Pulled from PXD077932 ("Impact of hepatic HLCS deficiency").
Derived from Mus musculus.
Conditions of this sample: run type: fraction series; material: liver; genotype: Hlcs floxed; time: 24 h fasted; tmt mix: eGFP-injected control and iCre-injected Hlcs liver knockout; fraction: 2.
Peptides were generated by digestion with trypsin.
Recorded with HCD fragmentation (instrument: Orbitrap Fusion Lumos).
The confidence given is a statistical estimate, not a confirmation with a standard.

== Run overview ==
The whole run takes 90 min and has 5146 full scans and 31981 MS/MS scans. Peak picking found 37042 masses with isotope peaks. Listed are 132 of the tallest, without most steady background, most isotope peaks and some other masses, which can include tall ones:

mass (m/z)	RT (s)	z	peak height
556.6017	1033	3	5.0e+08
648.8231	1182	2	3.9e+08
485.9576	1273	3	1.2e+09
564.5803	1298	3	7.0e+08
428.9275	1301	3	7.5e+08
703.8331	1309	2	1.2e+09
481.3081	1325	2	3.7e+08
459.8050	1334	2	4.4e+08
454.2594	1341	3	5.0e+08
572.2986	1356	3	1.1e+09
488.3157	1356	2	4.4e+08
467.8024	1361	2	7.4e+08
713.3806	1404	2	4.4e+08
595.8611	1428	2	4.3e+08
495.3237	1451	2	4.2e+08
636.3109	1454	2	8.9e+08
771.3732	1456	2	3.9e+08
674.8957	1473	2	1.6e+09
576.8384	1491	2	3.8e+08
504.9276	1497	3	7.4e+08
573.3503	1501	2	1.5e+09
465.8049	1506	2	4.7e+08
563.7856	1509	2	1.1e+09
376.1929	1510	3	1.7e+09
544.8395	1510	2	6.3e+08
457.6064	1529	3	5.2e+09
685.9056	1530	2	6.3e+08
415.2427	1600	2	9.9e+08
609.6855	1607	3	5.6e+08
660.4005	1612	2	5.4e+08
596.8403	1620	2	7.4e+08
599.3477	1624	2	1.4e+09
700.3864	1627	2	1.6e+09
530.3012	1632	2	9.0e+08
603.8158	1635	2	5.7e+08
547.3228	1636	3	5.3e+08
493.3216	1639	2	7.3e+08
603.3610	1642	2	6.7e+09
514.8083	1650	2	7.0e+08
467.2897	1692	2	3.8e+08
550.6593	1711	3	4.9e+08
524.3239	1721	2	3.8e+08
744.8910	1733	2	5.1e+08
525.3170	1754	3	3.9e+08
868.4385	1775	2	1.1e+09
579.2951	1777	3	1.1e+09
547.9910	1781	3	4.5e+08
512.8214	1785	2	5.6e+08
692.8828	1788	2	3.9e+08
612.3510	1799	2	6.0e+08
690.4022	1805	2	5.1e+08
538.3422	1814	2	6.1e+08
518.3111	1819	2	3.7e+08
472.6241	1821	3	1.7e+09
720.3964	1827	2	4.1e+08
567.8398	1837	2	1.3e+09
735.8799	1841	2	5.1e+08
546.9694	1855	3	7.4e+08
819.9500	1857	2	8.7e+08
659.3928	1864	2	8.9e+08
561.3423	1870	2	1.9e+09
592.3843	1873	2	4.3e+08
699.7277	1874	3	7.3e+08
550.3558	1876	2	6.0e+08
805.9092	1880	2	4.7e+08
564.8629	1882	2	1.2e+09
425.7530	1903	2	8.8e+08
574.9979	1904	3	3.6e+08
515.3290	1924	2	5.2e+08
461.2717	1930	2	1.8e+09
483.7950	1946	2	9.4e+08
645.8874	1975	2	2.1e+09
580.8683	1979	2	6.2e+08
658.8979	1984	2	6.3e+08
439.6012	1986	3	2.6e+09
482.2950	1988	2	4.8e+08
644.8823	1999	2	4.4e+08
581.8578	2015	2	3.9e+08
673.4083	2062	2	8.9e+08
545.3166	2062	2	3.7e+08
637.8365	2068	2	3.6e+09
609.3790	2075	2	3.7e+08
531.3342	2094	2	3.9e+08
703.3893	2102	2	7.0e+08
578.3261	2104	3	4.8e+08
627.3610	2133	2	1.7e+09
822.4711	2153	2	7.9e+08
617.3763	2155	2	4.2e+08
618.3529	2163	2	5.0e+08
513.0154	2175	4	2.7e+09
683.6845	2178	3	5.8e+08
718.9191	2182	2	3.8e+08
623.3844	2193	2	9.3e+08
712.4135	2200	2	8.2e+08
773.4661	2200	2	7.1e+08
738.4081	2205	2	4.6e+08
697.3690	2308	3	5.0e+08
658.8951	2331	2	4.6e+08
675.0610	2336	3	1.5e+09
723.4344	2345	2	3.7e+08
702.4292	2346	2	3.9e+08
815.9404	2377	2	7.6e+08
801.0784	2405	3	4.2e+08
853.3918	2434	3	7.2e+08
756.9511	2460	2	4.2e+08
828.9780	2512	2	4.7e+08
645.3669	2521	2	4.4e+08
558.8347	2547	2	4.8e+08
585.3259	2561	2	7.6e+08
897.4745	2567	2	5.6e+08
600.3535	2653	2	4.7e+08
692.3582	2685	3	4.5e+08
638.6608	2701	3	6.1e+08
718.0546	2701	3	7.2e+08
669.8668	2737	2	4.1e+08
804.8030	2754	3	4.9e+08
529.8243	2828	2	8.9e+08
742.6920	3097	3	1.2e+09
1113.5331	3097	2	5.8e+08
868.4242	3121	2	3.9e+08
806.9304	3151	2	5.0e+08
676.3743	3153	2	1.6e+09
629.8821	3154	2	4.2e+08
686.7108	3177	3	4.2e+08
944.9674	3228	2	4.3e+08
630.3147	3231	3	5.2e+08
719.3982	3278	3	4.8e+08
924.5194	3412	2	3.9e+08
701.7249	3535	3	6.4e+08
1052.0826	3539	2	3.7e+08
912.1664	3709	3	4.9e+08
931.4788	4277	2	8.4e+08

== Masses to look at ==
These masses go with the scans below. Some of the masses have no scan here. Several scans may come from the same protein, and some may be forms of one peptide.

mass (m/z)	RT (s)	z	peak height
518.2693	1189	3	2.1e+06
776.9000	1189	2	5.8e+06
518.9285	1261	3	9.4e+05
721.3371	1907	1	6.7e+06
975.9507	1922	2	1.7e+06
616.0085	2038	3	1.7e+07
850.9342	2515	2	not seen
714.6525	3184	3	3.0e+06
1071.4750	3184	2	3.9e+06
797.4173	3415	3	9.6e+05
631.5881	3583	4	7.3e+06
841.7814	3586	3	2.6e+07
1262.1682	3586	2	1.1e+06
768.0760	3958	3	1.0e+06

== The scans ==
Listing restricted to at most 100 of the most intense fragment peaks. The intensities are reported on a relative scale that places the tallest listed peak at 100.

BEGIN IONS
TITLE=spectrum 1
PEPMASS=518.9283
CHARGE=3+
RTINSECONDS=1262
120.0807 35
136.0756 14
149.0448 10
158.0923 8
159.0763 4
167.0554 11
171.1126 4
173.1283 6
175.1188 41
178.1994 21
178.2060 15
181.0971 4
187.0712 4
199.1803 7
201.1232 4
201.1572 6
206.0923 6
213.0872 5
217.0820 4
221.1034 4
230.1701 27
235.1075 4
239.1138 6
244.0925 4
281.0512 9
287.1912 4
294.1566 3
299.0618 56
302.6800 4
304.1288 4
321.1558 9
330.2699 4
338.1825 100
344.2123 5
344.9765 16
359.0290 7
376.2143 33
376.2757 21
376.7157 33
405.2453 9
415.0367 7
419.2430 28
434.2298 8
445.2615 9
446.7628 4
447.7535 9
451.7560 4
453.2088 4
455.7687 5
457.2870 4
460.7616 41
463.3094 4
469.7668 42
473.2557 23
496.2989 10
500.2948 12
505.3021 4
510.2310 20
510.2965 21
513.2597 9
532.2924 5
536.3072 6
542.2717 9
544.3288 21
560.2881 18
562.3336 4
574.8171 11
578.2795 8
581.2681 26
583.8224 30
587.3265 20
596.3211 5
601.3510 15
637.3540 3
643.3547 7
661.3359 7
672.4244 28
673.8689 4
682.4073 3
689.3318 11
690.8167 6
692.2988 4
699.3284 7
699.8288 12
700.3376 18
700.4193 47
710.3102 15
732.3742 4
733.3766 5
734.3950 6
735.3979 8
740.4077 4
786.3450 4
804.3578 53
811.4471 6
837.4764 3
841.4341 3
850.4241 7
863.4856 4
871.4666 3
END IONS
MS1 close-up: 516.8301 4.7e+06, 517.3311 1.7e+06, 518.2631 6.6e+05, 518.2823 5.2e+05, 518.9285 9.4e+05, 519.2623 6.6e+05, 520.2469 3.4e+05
Shortlist:
1. [TMT6plex]-GGESEDFSSVRR - very strong, 99%
What each peak is: 120.0807 imm F, 158.0923 y1-NH3+, 175.1188 y1+, 230.1701 tag ion, 287.1912 b1+, 302.6800 y5++, 344.2123 b2+, 376.2143 y6++, 445.2615 a3+, 473.2557 b3+, 500.2948 y4-NH3+, 532.2924 a4+, 542.2717 b4-H2O+, 560.2881 b4+, 587.3265 y5-NH3+, 661.3359 a5+, 689.3318 b5+, 734.3950 y6-NH3+, 786.3450 b6-H2O+, 804.3578 b6+

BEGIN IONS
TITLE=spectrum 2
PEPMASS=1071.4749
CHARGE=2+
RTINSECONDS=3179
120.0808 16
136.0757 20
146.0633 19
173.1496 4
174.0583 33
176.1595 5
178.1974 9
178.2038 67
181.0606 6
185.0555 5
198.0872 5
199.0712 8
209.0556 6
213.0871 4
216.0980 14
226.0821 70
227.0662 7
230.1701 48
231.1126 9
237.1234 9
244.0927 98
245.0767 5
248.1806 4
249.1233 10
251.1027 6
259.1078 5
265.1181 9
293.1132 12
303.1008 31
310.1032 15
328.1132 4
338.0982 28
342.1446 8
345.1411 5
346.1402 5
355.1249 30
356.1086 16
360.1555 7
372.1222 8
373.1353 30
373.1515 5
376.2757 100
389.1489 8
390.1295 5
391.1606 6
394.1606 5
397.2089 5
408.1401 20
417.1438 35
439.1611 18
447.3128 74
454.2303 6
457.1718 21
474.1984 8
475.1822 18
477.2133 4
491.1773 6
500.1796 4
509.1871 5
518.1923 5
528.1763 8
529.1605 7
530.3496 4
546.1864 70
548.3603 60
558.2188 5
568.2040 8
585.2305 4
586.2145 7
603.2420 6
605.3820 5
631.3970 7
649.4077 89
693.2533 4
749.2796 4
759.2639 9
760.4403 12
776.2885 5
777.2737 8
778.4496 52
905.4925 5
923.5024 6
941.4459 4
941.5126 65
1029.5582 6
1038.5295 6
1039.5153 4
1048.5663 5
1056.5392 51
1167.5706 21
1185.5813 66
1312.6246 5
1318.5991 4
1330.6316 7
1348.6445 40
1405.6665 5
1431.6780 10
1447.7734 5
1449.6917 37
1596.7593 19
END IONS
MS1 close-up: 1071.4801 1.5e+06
Shortlist:
1. [Acetyl]-MENEFTYEDYETTAK[TMT6plex] - very strong, 99%
What each peak is: 120.0808 imm F, 136.0757 imm Y, 146.0633 a1+, 174.0583 b1+, 216.0980 int(EN-CO), 226.0821 int(EN-H2O), 227.0662 int(ED-H2O), 230.1701 tag ion, 231.1126 int(FT-H2O), 237.1234 int(TY-CO), 244.0927 int(EN), 245.0767 int(ED), 249.1233 int(FT), 265.1181 int(TY), 293.1132 int(YE), 303.1008 b2+, 355.1249 int(ENE-H2O), 373.1353 int(ENE), 373.1515 int(NEF-H2O), 376.2757 y1+, 389.1489 a3+, 390.1295 int(YED-H2O), 391.1606 int(NEF), 394.1606 int(TYE), 408.1401 int(YED), 417.1438 b3+, 447.3128 y2+, 509.1871 int(TYED), 518.1923 a4+, 528.1763 b4-H2O+, 529.1605 b4-NH3+, 530.3496 y3-H2O+, 546.1864 b4+, 548.3603 y3+, 631.3970 y4-H2O+, 649.4077 y4+, 693.2533 b5+, 760.4403 y5-H2O+, 776.2885 b6-H2O+, 777.2737 b6-NH3+, 778.4496 y5+, 923.5024 y6-H2O+, 941.5126 y6+, 1038.5295 y7-H2O+, 1039.5153 y7-NH3+, 1056.5392 y7+, 1167.5706 y8-H2O+, 1185.5813 y8+, 1330.6316 y9-H2O+, 1348.6445 y9+, 1431.6780 y10-H2O+, 1449.6917 y10+, 1596.7593 y11+

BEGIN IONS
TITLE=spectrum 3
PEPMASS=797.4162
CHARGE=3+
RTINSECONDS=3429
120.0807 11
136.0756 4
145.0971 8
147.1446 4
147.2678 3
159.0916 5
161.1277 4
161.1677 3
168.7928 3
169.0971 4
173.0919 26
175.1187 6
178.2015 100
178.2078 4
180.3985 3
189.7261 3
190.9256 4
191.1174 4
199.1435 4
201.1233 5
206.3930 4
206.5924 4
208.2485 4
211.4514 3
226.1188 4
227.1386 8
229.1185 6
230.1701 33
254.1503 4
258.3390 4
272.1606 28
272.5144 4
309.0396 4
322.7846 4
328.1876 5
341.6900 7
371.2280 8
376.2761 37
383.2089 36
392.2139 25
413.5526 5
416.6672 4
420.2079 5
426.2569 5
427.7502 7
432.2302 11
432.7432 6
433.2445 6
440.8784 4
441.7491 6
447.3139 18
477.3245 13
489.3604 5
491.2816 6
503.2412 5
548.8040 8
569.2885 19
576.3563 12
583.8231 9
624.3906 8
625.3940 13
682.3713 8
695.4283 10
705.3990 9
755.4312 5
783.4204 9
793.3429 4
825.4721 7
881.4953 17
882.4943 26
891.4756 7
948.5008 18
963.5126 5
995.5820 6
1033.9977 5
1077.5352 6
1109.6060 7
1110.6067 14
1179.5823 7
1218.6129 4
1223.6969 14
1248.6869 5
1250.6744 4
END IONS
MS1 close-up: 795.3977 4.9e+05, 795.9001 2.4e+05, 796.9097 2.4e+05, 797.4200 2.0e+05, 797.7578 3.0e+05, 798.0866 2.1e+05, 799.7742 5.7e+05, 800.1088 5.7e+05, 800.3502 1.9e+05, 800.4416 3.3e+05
Shortlist:
1. [TMT6plex]-SDHLTVVNAFEGWEEAK[TMT6plex] - very strong, 99%
What each peak is: 120.0807 imm F, 159.0916 imm W, 230.1701 tag ion, 341.6900 b4++, 376.2761 y1+, 383.2089 b5-H2O++, 392.2139 b5++, 432.2302 b2+, 432.7432 b6-H2O++, 433.2445 b6-H2O++ M+1, 441.7491 b6++, 447.3139 y2+, 491.2816 b7++, 569.2885 b3+, 576.3563 y3+, 583.8231 b9++, 682.3713 b4+, 705.3990 y4+, 783.4204 b5+, 882.4943 b6+, 891.4756 y5+, 948.5008 y6+, 1077.5352 y7+

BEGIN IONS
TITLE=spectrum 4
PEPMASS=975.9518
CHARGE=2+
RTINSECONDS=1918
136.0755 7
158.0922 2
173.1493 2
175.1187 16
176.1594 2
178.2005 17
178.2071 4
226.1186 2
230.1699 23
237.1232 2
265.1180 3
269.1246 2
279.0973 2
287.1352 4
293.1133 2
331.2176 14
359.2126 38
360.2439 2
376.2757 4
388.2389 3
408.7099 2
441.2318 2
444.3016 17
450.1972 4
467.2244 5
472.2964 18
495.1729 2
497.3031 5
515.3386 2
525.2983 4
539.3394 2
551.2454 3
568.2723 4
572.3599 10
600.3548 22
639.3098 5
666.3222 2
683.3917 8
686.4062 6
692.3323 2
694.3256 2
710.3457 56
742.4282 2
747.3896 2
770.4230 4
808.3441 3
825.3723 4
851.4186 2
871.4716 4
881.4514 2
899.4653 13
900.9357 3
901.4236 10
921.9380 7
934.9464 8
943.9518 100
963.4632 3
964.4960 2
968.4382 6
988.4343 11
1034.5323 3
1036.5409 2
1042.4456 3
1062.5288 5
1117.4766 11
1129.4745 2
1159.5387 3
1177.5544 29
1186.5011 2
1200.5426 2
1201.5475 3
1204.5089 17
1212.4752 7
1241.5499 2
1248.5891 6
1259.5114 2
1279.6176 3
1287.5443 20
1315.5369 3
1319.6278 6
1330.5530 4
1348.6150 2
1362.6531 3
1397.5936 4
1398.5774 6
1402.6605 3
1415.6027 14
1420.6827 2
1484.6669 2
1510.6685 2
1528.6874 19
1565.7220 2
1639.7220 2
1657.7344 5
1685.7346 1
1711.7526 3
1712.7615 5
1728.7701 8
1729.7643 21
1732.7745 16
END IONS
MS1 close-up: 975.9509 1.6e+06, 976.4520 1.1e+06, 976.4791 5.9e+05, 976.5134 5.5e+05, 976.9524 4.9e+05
Shortlist:
1. [TMT6plex]-EIQM[Oxidation]SEYDAATYER - very strong, 99%
What each peak is: 136.0755 imm Y, 158.0922 y1-NH3+, 175.1187 y1+, 230.1699 tag ion, 287.1352 y2-NH3+, 331.2176 a1+, 359.2126 b1+, 444.3016 a2+, 450.1972 y3-NH3+, 467.2244 y3+, 472.2964 b2+, 495.1729 int(SEYD), 551.2454 y4-NH3+, 568.2723 y4+, 572.3599 a3+, 600.3548 b3+, 639.3098 y5+, 683.3917 b4-CH4SO+, 692.3323 y6-H2O+, 710.3457 y6+, 747.3896 b4+, 770.4230 b5-CH4SO+, 808.3441 y7-NH3+, 825.3723 y7+, 899.4653 b6-CH4SO+, 943.9518 p-CH4SO++, 963.4632 b6+, 988.4343 y8+, 1062.5288 b7-CH4SO+, 1117.4766 y9+, 1177.5544 b8-CH4SO+, 1186.5011 y10-H2O+, 1204.5089 y10+, 1241.5499 b8+, 1248.5891 b9-CH4SO+, 1287.5443 y11-CH4SO+, 1319.6278 b10-CH4SO+, 1415.6027 y12-CH4SO+, 1420.6827 b11-CH4SO+, 1484.6669 b11+, 1528.6874 y13-CH4SO+

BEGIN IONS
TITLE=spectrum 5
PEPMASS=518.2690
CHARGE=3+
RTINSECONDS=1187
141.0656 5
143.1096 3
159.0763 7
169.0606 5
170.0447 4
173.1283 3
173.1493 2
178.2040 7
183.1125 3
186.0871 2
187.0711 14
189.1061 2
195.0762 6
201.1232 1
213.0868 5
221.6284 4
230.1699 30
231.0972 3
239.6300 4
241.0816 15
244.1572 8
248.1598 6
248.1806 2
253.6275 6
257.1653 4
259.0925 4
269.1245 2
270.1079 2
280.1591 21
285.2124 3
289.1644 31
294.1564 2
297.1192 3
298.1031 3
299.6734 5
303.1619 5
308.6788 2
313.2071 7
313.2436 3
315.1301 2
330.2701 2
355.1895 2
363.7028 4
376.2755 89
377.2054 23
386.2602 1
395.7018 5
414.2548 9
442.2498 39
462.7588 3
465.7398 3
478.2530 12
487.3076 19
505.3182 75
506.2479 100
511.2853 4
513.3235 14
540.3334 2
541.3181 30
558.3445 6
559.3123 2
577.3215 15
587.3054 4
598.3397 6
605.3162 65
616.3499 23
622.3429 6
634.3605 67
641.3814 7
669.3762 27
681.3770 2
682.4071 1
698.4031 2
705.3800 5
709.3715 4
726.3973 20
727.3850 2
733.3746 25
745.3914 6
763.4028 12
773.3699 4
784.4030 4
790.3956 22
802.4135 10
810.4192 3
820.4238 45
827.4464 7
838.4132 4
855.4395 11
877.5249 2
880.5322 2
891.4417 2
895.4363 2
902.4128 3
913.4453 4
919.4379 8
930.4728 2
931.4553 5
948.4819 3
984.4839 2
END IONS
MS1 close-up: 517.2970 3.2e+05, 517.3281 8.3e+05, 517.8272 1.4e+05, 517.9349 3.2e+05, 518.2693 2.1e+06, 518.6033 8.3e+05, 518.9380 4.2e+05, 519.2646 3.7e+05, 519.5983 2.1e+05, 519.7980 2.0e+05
Shortlist:
1. [TMT6plex]-M[Oxidation]EVQGEEEK[TMT6plex] - very strong, 99%
What each peak is: 159.0763 int(GE-CO), 169.0606 int(GE-H2O), 186.0871 int(QG), 187.0711 int(GE), 230.1699 tag ion, 231.0972 int(EE-CO), 241.0816 int(EE-H2O), 244.1572 y2-H2O++, 259.0925 int(EE), 297.1192 int(QGE-H2O), 308.6788 y3-H2O++, 315.1301 int(QGE), 376.2755 y1+, 377.2054 b1+, 442.2498 b2-CH4SO+, 465.7398 y6-H2O++, 478.2530 a2+, 487.3076 y2-H2O+, 505.3182 y2+, 506.2479 b2+, 541.3181 b3-CH4SO+, 577.3215 a3+, 587.3054 b3-H2O+, 605.3162 b3+, 616.3499 y3-H2O+, 634.3605 y3+, 669.3762 b4-CH4SO+, 705.3800 a4+, 726.3973 b5-CH4SO+, 733.3746 b4+, 745.3914 y4-H2O+, 763.4028 y4+, 773.3699 b5-NH3+, 790.3956 b5+, 802.4135 y5-H2O+, 820.4238 y5+, 855.4395 b6-CH4SO+, 891.4417 a6+, 902.4128 b6-NH3+, 919.4379 b6+, 930.4728 y6-H2O+, 931.4553 y6-NH3+, 948.4819 y6+, 984.4839 b7-CH4SO+

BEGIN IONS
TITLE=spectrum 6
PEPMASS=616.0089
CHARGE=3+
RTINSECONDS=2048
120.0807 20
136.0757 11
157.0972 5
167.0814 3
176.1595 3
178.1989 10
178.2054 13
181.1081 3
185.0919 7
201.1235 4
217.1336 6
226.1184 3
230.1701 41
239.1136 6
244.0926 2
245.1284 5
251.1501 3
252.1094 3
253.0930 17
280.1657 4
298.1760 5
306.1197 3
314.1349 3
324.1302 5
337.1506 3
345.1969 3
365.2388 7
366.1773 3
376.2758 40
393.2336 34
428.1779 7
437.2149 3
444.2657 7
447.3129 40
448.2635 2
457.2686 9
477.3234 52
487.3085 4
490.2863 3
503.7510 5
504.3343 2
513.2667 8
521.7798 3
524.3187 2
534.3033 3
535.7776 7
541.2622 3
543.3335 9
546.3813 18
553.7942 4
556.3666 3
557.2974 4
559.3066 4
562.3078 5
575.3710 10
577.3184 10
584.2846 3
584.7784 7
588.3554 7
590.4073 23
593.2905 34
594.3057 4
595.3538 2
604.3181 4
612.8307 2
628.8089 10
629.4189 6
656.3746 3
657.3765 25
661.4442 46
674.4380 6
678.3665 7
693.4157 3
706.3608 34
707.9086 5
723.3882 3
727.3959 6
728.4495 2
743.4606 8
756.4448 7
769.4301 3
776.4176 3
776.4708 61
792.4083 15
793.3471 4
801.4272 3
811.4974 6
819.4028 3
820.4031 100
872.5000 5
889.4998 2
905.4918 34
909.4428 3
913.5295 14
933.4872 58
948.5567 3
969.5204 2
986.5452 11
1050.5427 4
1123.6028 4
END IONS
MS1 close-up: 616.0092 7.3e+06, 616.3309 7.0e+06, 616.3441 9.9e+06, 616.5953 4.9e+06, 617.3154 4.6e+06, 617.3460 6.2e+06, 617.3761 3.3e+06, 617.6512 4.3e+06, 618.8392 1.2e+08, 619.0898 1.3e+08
Shortlist:
1. [TMT6plex]-YPSENLHDAITK[TMT6plex] - very strong, 99%
What each peak is: 136.0757 imm Y, 157.0972 int(PS-CO), 167.0814 int(PS-H2O), 185.0919 int(PS), 230.1701 tag ion, 244.0926 int(EN), 251.1501 int(LH), 253.0930 int(HD), 314.1349 int(PSE), 324.1302 int(HDA), 365.2388 a1+, 366.1773 int(LHD), 376.2758 y1+, 393.2336 b1+, 428.1779 int(PSEN), 437.2149 int(LHDA), 448.2635 y6-H2O++, 457.2686 y6++, 477.3234 y2+, 490.2863 b2+, 535.7776 b7++, 541.2622 int(PSENL), 559.3066 b3-H2O+, 577.3184 b3+, 584.2846 b8-H2O++, 584.7784 b8-NH3++, 590.4073 y3+, 593.2905 b8++, 628.8089 b9++, 661.4442 y4+, 678.3665 a4+, 706.3608 b4+, 727.3959 y11++, 776.4708 y5+, 792.4083 a5+, 820.4031 b5+, 905.4918 a6+, 913.5295 y6+, 933.4872 b6+

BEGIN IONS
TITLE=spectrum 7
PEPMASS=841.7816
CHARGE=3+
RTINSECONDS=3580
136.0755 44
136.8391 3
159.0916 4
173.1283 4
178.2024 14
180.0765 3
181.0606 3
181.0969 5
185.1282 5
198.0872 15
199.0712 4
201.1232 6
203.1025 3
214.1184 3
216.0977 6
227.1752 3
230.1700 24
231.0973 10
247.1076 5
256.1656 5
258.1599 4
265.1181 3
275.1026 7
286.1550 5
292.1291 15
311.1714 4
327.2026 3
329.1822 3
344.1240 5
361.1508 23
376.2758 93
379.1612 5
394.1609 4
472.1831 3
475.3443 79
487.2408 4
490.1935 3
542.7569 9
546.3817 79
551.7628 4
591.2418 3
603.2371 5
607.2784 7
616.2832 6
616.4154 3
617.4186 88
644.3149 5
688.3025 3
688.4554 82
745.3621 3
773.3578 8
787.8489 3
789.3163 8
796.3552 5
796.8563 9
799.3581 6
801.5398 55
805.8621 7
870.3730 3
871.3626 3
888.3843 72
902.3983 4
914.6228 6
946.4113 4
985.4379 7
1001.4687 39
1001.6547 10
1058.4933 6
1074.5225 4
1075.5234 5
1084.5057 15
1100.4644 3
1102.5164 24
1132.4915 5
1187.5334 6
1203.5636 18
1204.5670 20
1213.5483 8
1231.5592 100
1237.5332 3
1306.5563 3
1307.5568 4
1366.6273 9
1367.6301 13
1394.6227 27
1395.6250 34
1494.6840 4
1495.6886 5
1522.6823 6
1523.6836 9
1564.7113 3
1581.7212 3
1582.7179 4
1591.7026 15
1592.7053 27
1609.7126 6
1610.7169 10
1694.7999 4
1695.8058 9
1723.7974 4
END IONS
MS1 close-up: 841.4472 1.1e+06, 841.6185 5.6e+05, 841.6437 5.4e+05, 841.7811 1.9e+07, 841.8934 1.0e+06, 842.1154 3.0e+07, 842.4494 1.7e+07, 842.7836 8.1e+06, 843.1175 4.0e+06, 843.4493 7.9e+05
Shortlist:
1. VWSRDEDITEYQSILAAAVK[TMT6plex] - very strong, 99%
What each peak is: 136.0755 imm Y, 159.0916 imm W, 173.1283 int(SI-CO), 185.1282 int(LA), 198.0872 int(QS-H2O), 201.1232 int(SI), 203.1025 int(TE-CO), 214.1184 int(AAA), 216.0977 int(QS), 227.1752 int(IL), 230.1700 tag ion, 231.0973 int(TE), 256.1656 int(LAA), 258.1599 a2+, 286.1550 b2+, 292.1291 int(YQ), 311.1714 int(QSI-H2O), 327.2026 int(LAAA), 329.1822 int(QSI), 361.1508 int(YQS-H2O), 376.2758 y1+, 379.1612 int(YQS), 394.1609 int(TEY), 475.3443 y2+, 542.7569 b9-H2O++, 546.3817 y3+, 551.7628 b9++, 607.2784 b10-H2O++, 616.2832 b10++, 617.4186 y4+, 644.3149 b5+, 688.4554 y5+, 745.3621 a6+, 773.3578 b6+, 796.3552 b13-H2O++, 796.8563 b13-H2O++ M+1, 801.5398 y6+, 870.3730 b7-H2O+, 871.3626 b7-NH3+, 888.3843 b7+, 914.6228 y7+, 1001.4687 b8+, 1001.6547 y8+, 1074.5225 a9+, 1075.5234 a9+ M+1, 1084.5057 b9-H2O+, 1102.5164 b9+, 1203.5636 a10+, 1204.5670 a10+ M+1, 1213.5483 b10-H2O+, 1231.5592 b10+, 1366.6273 a11+, 1367.6301 a11+ M+1, 1394.6227 b11+, 1395.6250 b11+ M+1, 1494.6840 a12+, 1495.6886 a12+ M+1, 1522.6823 b12+, 1523.6836 b12+ M+1, 1581.7212 a13+, 1582.7179 a13+ M+1, 1591.7026 b13-H2O+, 1592.7053 b13-H2O+ M+1, 1609.7126 b13+, 1610.7169 b13+ M+1

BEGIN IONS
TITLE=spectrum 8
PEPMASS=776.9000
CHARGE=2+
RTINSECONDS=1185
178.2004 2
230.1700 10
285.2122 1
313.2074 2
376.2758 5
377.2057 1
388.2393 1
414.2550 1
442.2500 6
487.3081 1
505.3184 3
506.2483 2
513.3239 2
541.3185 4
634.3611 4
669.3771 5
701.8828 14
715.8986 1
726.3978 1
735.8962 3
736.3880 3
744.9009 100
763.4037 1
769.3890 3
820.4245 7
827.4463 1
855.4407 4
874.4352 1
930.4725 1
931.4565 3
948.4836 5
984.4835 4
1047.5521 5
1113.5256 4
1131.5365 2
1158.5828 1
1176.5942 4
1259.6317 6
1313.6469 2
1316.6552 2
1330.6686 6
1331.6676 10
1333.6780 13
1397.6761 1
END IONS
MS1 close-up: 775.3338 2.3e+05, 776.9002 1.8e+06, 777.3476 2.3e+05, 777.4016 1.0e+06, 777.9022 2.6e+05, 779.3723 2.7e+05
Same neutral mass as scan 5, in a different charge state and at about the same time. The peaks in common include scan 5's b1+, b2+, y1+, y2+, y3+, y4+, y5+ and y6+.
Shortlist:
1. [TMT6plex]-M[Oxidation]EVQGEEEK[TMT6plex] - very strong, 99%
What each peak is: 230.1700 tag ion, 376.2758 y1+, 377.2057 b1+, 442.2500 b2-CH4SO+, 487.3081 y2-H2O+, 505.3184 y2+, 506.2483 b2+, 541.3185 b3-CH4SO+, 634.3611 y3+, 669.3771 b4-CH4SO+, 726.3978 b5-CH4SO+, 744.9009 p-CH4SO++, 763.4037 y4+, 820.4245 y5+, 855.4407 b6-CH4SO+, 930.4725 y6-H2O+, 931.4565 y6-NH3+, 948.4836 y6+, 984.4835 b7-CH4SO+, 1047.5521 y7+, 1113.5256 b8-CH4SO+, 1158.5828 y8-H2O+, 1176.5942 y8+

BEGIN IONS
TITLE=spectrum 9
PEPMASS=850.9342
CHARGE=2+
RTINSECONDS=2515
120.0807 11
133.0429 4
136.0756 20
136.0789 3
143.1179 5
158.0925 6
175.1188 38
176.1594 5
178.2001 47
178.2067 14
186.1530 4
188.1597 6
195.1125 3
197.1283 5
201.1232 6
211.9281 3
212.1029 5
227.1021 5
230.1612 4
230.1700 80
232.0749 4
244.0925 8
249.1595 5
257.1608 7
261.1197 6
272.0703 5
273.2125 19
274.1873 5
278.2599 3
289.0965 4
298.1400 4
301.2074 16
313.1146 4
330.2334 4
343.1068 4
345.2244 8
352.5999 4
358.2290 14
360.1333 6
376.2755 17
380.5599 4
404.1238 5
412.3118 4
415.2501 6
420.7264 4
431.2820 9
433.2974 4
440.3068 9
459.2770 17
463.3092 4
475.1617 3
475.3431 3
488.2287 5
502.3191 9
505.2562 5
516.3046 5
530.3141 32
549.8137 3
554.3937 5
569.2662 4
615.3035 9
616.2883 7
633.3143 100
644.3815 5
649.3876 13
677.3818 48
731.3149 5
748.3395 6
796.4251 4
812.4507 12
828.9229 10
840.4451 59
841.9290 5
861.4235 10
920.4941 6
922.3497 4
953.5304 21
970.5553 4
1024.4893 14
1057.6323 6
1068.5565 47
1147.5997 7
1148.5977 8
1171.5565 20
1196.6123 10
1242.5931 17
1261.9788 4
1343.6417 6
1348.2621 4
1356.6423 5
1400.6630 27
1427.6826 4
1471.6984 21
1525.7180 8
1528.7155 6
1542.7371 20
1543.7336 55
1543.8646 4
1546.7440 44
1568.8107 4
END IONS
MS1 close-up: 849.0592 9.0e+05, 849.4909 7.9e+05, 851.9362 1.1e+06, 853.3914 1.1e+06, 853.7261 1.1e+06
Shortlist:
1. [TMT6plex]-AGTAFYIDQC[Carbamidomethyl]AVR - very strong, 99%
What each peak is: 120.0807 imm F, 133.0429 imm C(cam), 136.0756 imm Y, 158.0925 y1-NH3+, 175.1188 y1+, 230.1700 tag ion, 232.0749 int(C[Carbamidomethyl]A), 244.0925 int(DQ), 257.1608 y2-NH3+, 273.2125 a1+, 274.1873 y2+, 289.0965 int(QC[Carbamidomethyl]), 301.2074 b1+, 330.2334 a2+, 345.2244 y3+, 358.2290 b2+, 360.1333 int(QC[Carbamidomethyl]A), 404.1238 int(DQC[Carbamidomethyl]), 431.2820 a3+, 459.2770 b3+, 475.1617 int(DQC[Carbamidomethyl]A), 488.2287 y4-NH3+, 502.3191 a4+, 505.2562 y4+, 530.3141 b4+, 616.2883 y5-NH3+, 633.3143 y5+, 649.3876 a5+, 677.3818 b5+, 731.3149 y6-NH3+, 748.3395 y6+, 812.4507 a6+, 840.4451 b6+, 841.9290 p-H2O++, 861.4235 y7+, 953.5304 b7+, 1024.4893 y8+, 1068.5565 b8+, 1171.5565 y9+, 1196.6123 b9+, 1242.5931 y10+, 1343.6417 y11+, 1356.6423 b10+, 1400.6630 y12+, 1427.6826 b11+

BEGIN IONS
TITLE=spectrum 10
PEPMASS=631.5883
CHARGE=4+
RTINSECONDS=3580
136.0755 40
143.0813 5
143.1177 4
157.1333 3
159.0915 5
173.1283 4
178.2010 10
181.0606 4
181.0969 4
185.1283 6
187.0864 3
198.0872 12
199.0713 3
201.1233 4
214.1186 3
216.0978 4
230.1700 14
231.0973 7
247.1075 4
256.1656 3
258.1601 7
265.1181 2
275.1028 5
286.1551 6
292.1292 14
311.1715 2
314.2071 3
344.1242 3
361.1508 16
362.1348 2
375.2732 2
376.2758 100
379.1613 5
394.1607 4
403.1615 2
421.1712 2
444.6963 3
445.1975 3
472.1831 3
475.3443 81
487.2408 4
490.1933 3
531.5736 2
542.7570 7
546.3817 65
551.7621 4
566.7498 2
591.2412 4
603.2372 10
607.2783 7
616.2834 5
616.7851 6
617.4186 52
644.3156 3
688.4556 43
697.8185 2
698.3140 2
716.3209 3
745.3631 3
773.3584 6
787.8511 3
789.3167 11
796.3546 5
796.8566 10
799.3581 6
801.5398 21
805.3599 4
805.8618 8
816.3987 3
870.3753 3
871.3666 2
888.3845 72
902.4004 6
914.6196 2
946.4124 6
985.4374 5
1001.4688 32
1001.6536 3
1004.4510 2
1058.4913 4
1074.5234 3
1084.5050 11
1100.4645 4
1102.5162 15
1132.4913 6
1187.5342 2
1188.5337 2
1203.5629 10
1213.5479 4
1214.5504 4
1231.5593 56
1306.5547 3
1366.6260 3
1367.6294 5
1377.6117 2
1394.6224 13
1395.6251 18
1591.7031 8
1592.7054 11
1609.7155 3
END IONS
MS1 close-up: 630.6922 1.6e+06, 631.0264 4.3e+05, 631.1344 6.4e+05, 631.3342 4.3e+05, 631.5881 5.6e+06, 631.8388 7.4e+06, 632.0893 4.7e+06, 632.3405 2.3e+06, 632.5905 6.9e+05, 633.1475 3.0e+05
The same neutral mass as scan 7, in a different charge state and at about the same time. Recurring here: that scan's y1+, y2+, y3+, y4+, y5+, y6+, y7+ and y8+.
Shortlist:
1. VWSRDEDITEYQSILAAAVK[TMT6plex] - very strong, 99%
What each peak is: 136.0755 imm Y, 143.0813 int(AA), 157.1333 int(LA-CO), 159.0915 imm W, 173.1283 int(SI-CO), 185.1283 int(LA), 198.0872 int(QS-H2O), 201.1233 int(SI), 214.1186 int(AAA), 216.0978 int(QS), 230.1700 tag ion, 231.0973 int(TE), 256.1656 int(LAA), 258.1601 a2+, 286.1551 b2+, 292.1292 int(YQ), 314.2071 int(SIL), 361.1508 int(YQS-H2O), 376.2758 y1+, 379.1613 int(YQS), 394.1607 int(TEY), 403.1615 int(EYQ-H2O), 421.1712 int(EYQ), 444.6963 b7++, 445.1975 b7++ M+1, 475.3443 y2+, 542.7570 b9-H2O++, 546.3817 y3+, 551.7621 b9++, 607.2783 b10-H2O++, 616.2834 b10++, 616.7851 b10++ M+1, 617.4186 y4+, 644.3156 b5+, 688.4556 y5+, 697.8185 b11++, 698.3140 b11++ M+1, 745.3631 a6+, 773.3584 b6+, 796.3546 b13-H2O++, 801.5398 y6+, 805.3599 b13++, 870.3753 b7-H2O+, 871.3666 b7-NH3+, 888.3845 b7+, 914.6196 y7+, 1001.4688 b8+, 1001.6536 y8+, 1074.5234 a9+, 1084.5050 b9-H2O+, 1102.5162 b9+, 1203.5629 a10+, 1213.5479 b10-H2O+, 1214.5504 b10-H2O+ M+1, 1231.5593 b10+, 1366.6260 a11+, 1367.6294 a11+ M+1, 1394.6224 b11+, 1395.6251 b11+ M+1, 1591.7031 b13-H2O+, 1592.7054 b13-H2O+ M+1, 1609.7155 b13+

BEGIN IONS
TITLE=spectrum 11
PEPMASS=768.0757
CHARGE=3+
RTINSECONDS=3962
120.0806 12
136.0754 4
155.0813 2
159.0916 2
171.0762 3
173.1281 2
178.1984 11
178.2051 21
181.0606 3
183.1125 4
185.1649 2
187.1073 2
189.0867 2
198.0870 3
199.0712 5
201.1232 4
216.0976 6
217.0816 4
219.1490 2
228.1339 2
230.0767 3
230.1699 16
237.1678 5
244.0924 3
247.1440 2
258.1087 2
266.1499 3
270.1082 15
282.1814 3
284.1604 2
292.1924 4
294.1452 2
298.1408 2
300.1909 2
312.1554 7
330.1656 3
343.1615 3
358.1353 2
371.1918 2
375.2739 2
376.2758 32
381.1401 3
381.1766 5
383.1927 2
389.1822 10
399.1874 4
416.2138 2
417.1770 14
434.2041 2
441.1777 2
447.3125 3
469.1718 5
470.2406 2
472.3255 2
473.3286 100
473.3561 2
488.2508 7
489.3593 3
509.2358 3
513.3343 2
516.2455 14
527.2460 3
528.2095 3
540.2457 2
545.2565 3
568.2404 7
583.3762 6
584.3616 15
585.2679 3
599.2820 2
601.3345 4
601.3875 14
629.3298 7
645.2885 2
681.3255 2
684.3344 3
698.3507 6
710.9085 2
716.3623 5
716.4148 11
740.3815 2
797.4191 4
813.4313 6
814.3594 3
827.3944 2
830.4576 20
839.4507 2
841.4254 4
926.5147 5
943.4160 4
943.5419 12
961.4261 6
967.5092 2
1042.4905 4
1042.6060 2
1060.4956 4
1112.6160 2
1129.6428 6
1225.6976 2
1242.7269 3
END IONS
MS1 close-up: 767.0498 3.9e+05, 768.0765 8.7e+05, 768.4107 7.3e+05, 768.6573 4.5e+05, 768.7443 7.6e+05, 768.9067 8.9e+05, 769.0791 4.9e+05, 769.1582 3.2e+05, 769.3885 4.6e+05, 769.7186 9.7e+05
Shortlist:
1. ESLSQPGDFVLSVLNDQPK[TMT6plex] - very strong, 99%
What each peak is: 120.0806 imm F, 155.0813 int(PG), 173.1281 int(SL-CO), 183.1125 int(SL-H2O), 187.1073 int(SV), 189.0867 a2+, 198.0870 int(SQ-H2O), 199.0712 b2-H2O+, 201.1232 int(SL), 216.0976 int(SQ), 217.0816 b2+, 219.1490 int(FV-CO), 228.1339 int(LN), 230.0767 int(ND), 230.1699 tag ion, 237.1678 y2++, 244.0924 int(DQ), 247.1440 int(FV), 270.1082 int(PGD), 282.1814 int(VLS-H2O), 300.1909 int(VLS), 312.1554 b3-H2O+, 330.1656 b3+, 343.1615 int(LND), 358.1353 int(NDQ), 376.2758 y1+, 399.1874 b4-H2O+, 416.2138 int(SLSQ), 417.1770 int(PGDF), 473.3286 y2+, 516.2455 int(PGDFV), 527.2460 b5-H2O+, 545.2565 b5+, 583.3762 y3-H2O+, 584.3616 y3-NH3+, 601.3875 y3+, 629.3298 int(PGDFVL), 681.3255 b7-H2O+, 716.4148 y4+, 813.4313 y5-NH3+, 814.3594 b8+, 830.4576 y5+, 926.5147 y6-NH3+, 943.4160 b9-H2O+, 943.5419 y6+, 961.4261 b9+, 1042.4905 b10-H2O+, 1042.6060 y7+, 1060.4956 b10+, 1112.6160 y8-NH3+, 1129.6428 y8+, 1225.6976 y9-NH3+, 1242.7269 y9+

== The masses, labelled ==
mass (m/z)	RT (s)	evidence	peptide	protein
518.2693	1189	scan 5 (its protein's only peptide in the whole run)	[TMT6plex]-M[Oxidation]EVQGEEEK[TMT6plex]	Pex14 (rests on one peptide)
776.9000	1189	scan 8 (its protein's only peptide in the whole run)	[TMT6plex]-M[Oxidation]EVQGEEEK[TMT6plex]	Pex14 (rests on one peptide)
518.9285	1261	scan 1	[TMT6plex]-GGESEDFSSVRR	Acbd5
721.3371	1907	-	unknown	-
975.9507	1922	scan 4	[TMT6plex]-EIQM[Oxidation]SEYDAATYER	Vwa8
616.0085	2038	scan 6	[TMT6plex]-YPSENLHDAITK[TMT6plex]	Vwa8
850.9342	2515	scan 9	[TMT6plex]-AGTAFYIDQC[Carbamidomethyl]AVR	Vwa8
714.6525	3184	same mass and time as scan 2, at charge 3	[Acetyl]-MENEFTYEDYETTAK[TMT6plex]	Pnp
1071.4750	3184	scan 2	[Acetyl]-MENEFTYEDYETTAK[TMT6plex]	Pnp
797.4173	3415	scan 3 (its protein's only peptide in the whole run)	[TMT6plex]-SDHLTVVNAFEGWEEAK[TMT6plex]	Dhx36 (rests on one peptide)
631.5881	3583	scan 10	VWSRDEDITEYQSILAAAVK[TMT6plex]	Gstk1
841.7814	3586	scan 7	VWSRDEDITEYQSILAAAVK[TMT6plex]	Gstk1
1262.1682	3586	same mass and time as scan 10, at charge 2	VWSRDEDITEYQSILAAAVK[TMT6plex]	Gstk1
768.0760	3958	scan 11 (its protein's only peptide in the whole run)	ESLSQPGDFVLSVLNDQPK[TMT6plex]	Ptpn6 (rests on one peptide)

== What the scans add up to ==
- Scans 4, 6 and 9: 3 peptides of von Willebrand factor A domain-containing protein 8 (Vwa8, Q8CC88). These scans cover residues 152-164, 671-682 and 1629-1642 of its 1905 residues.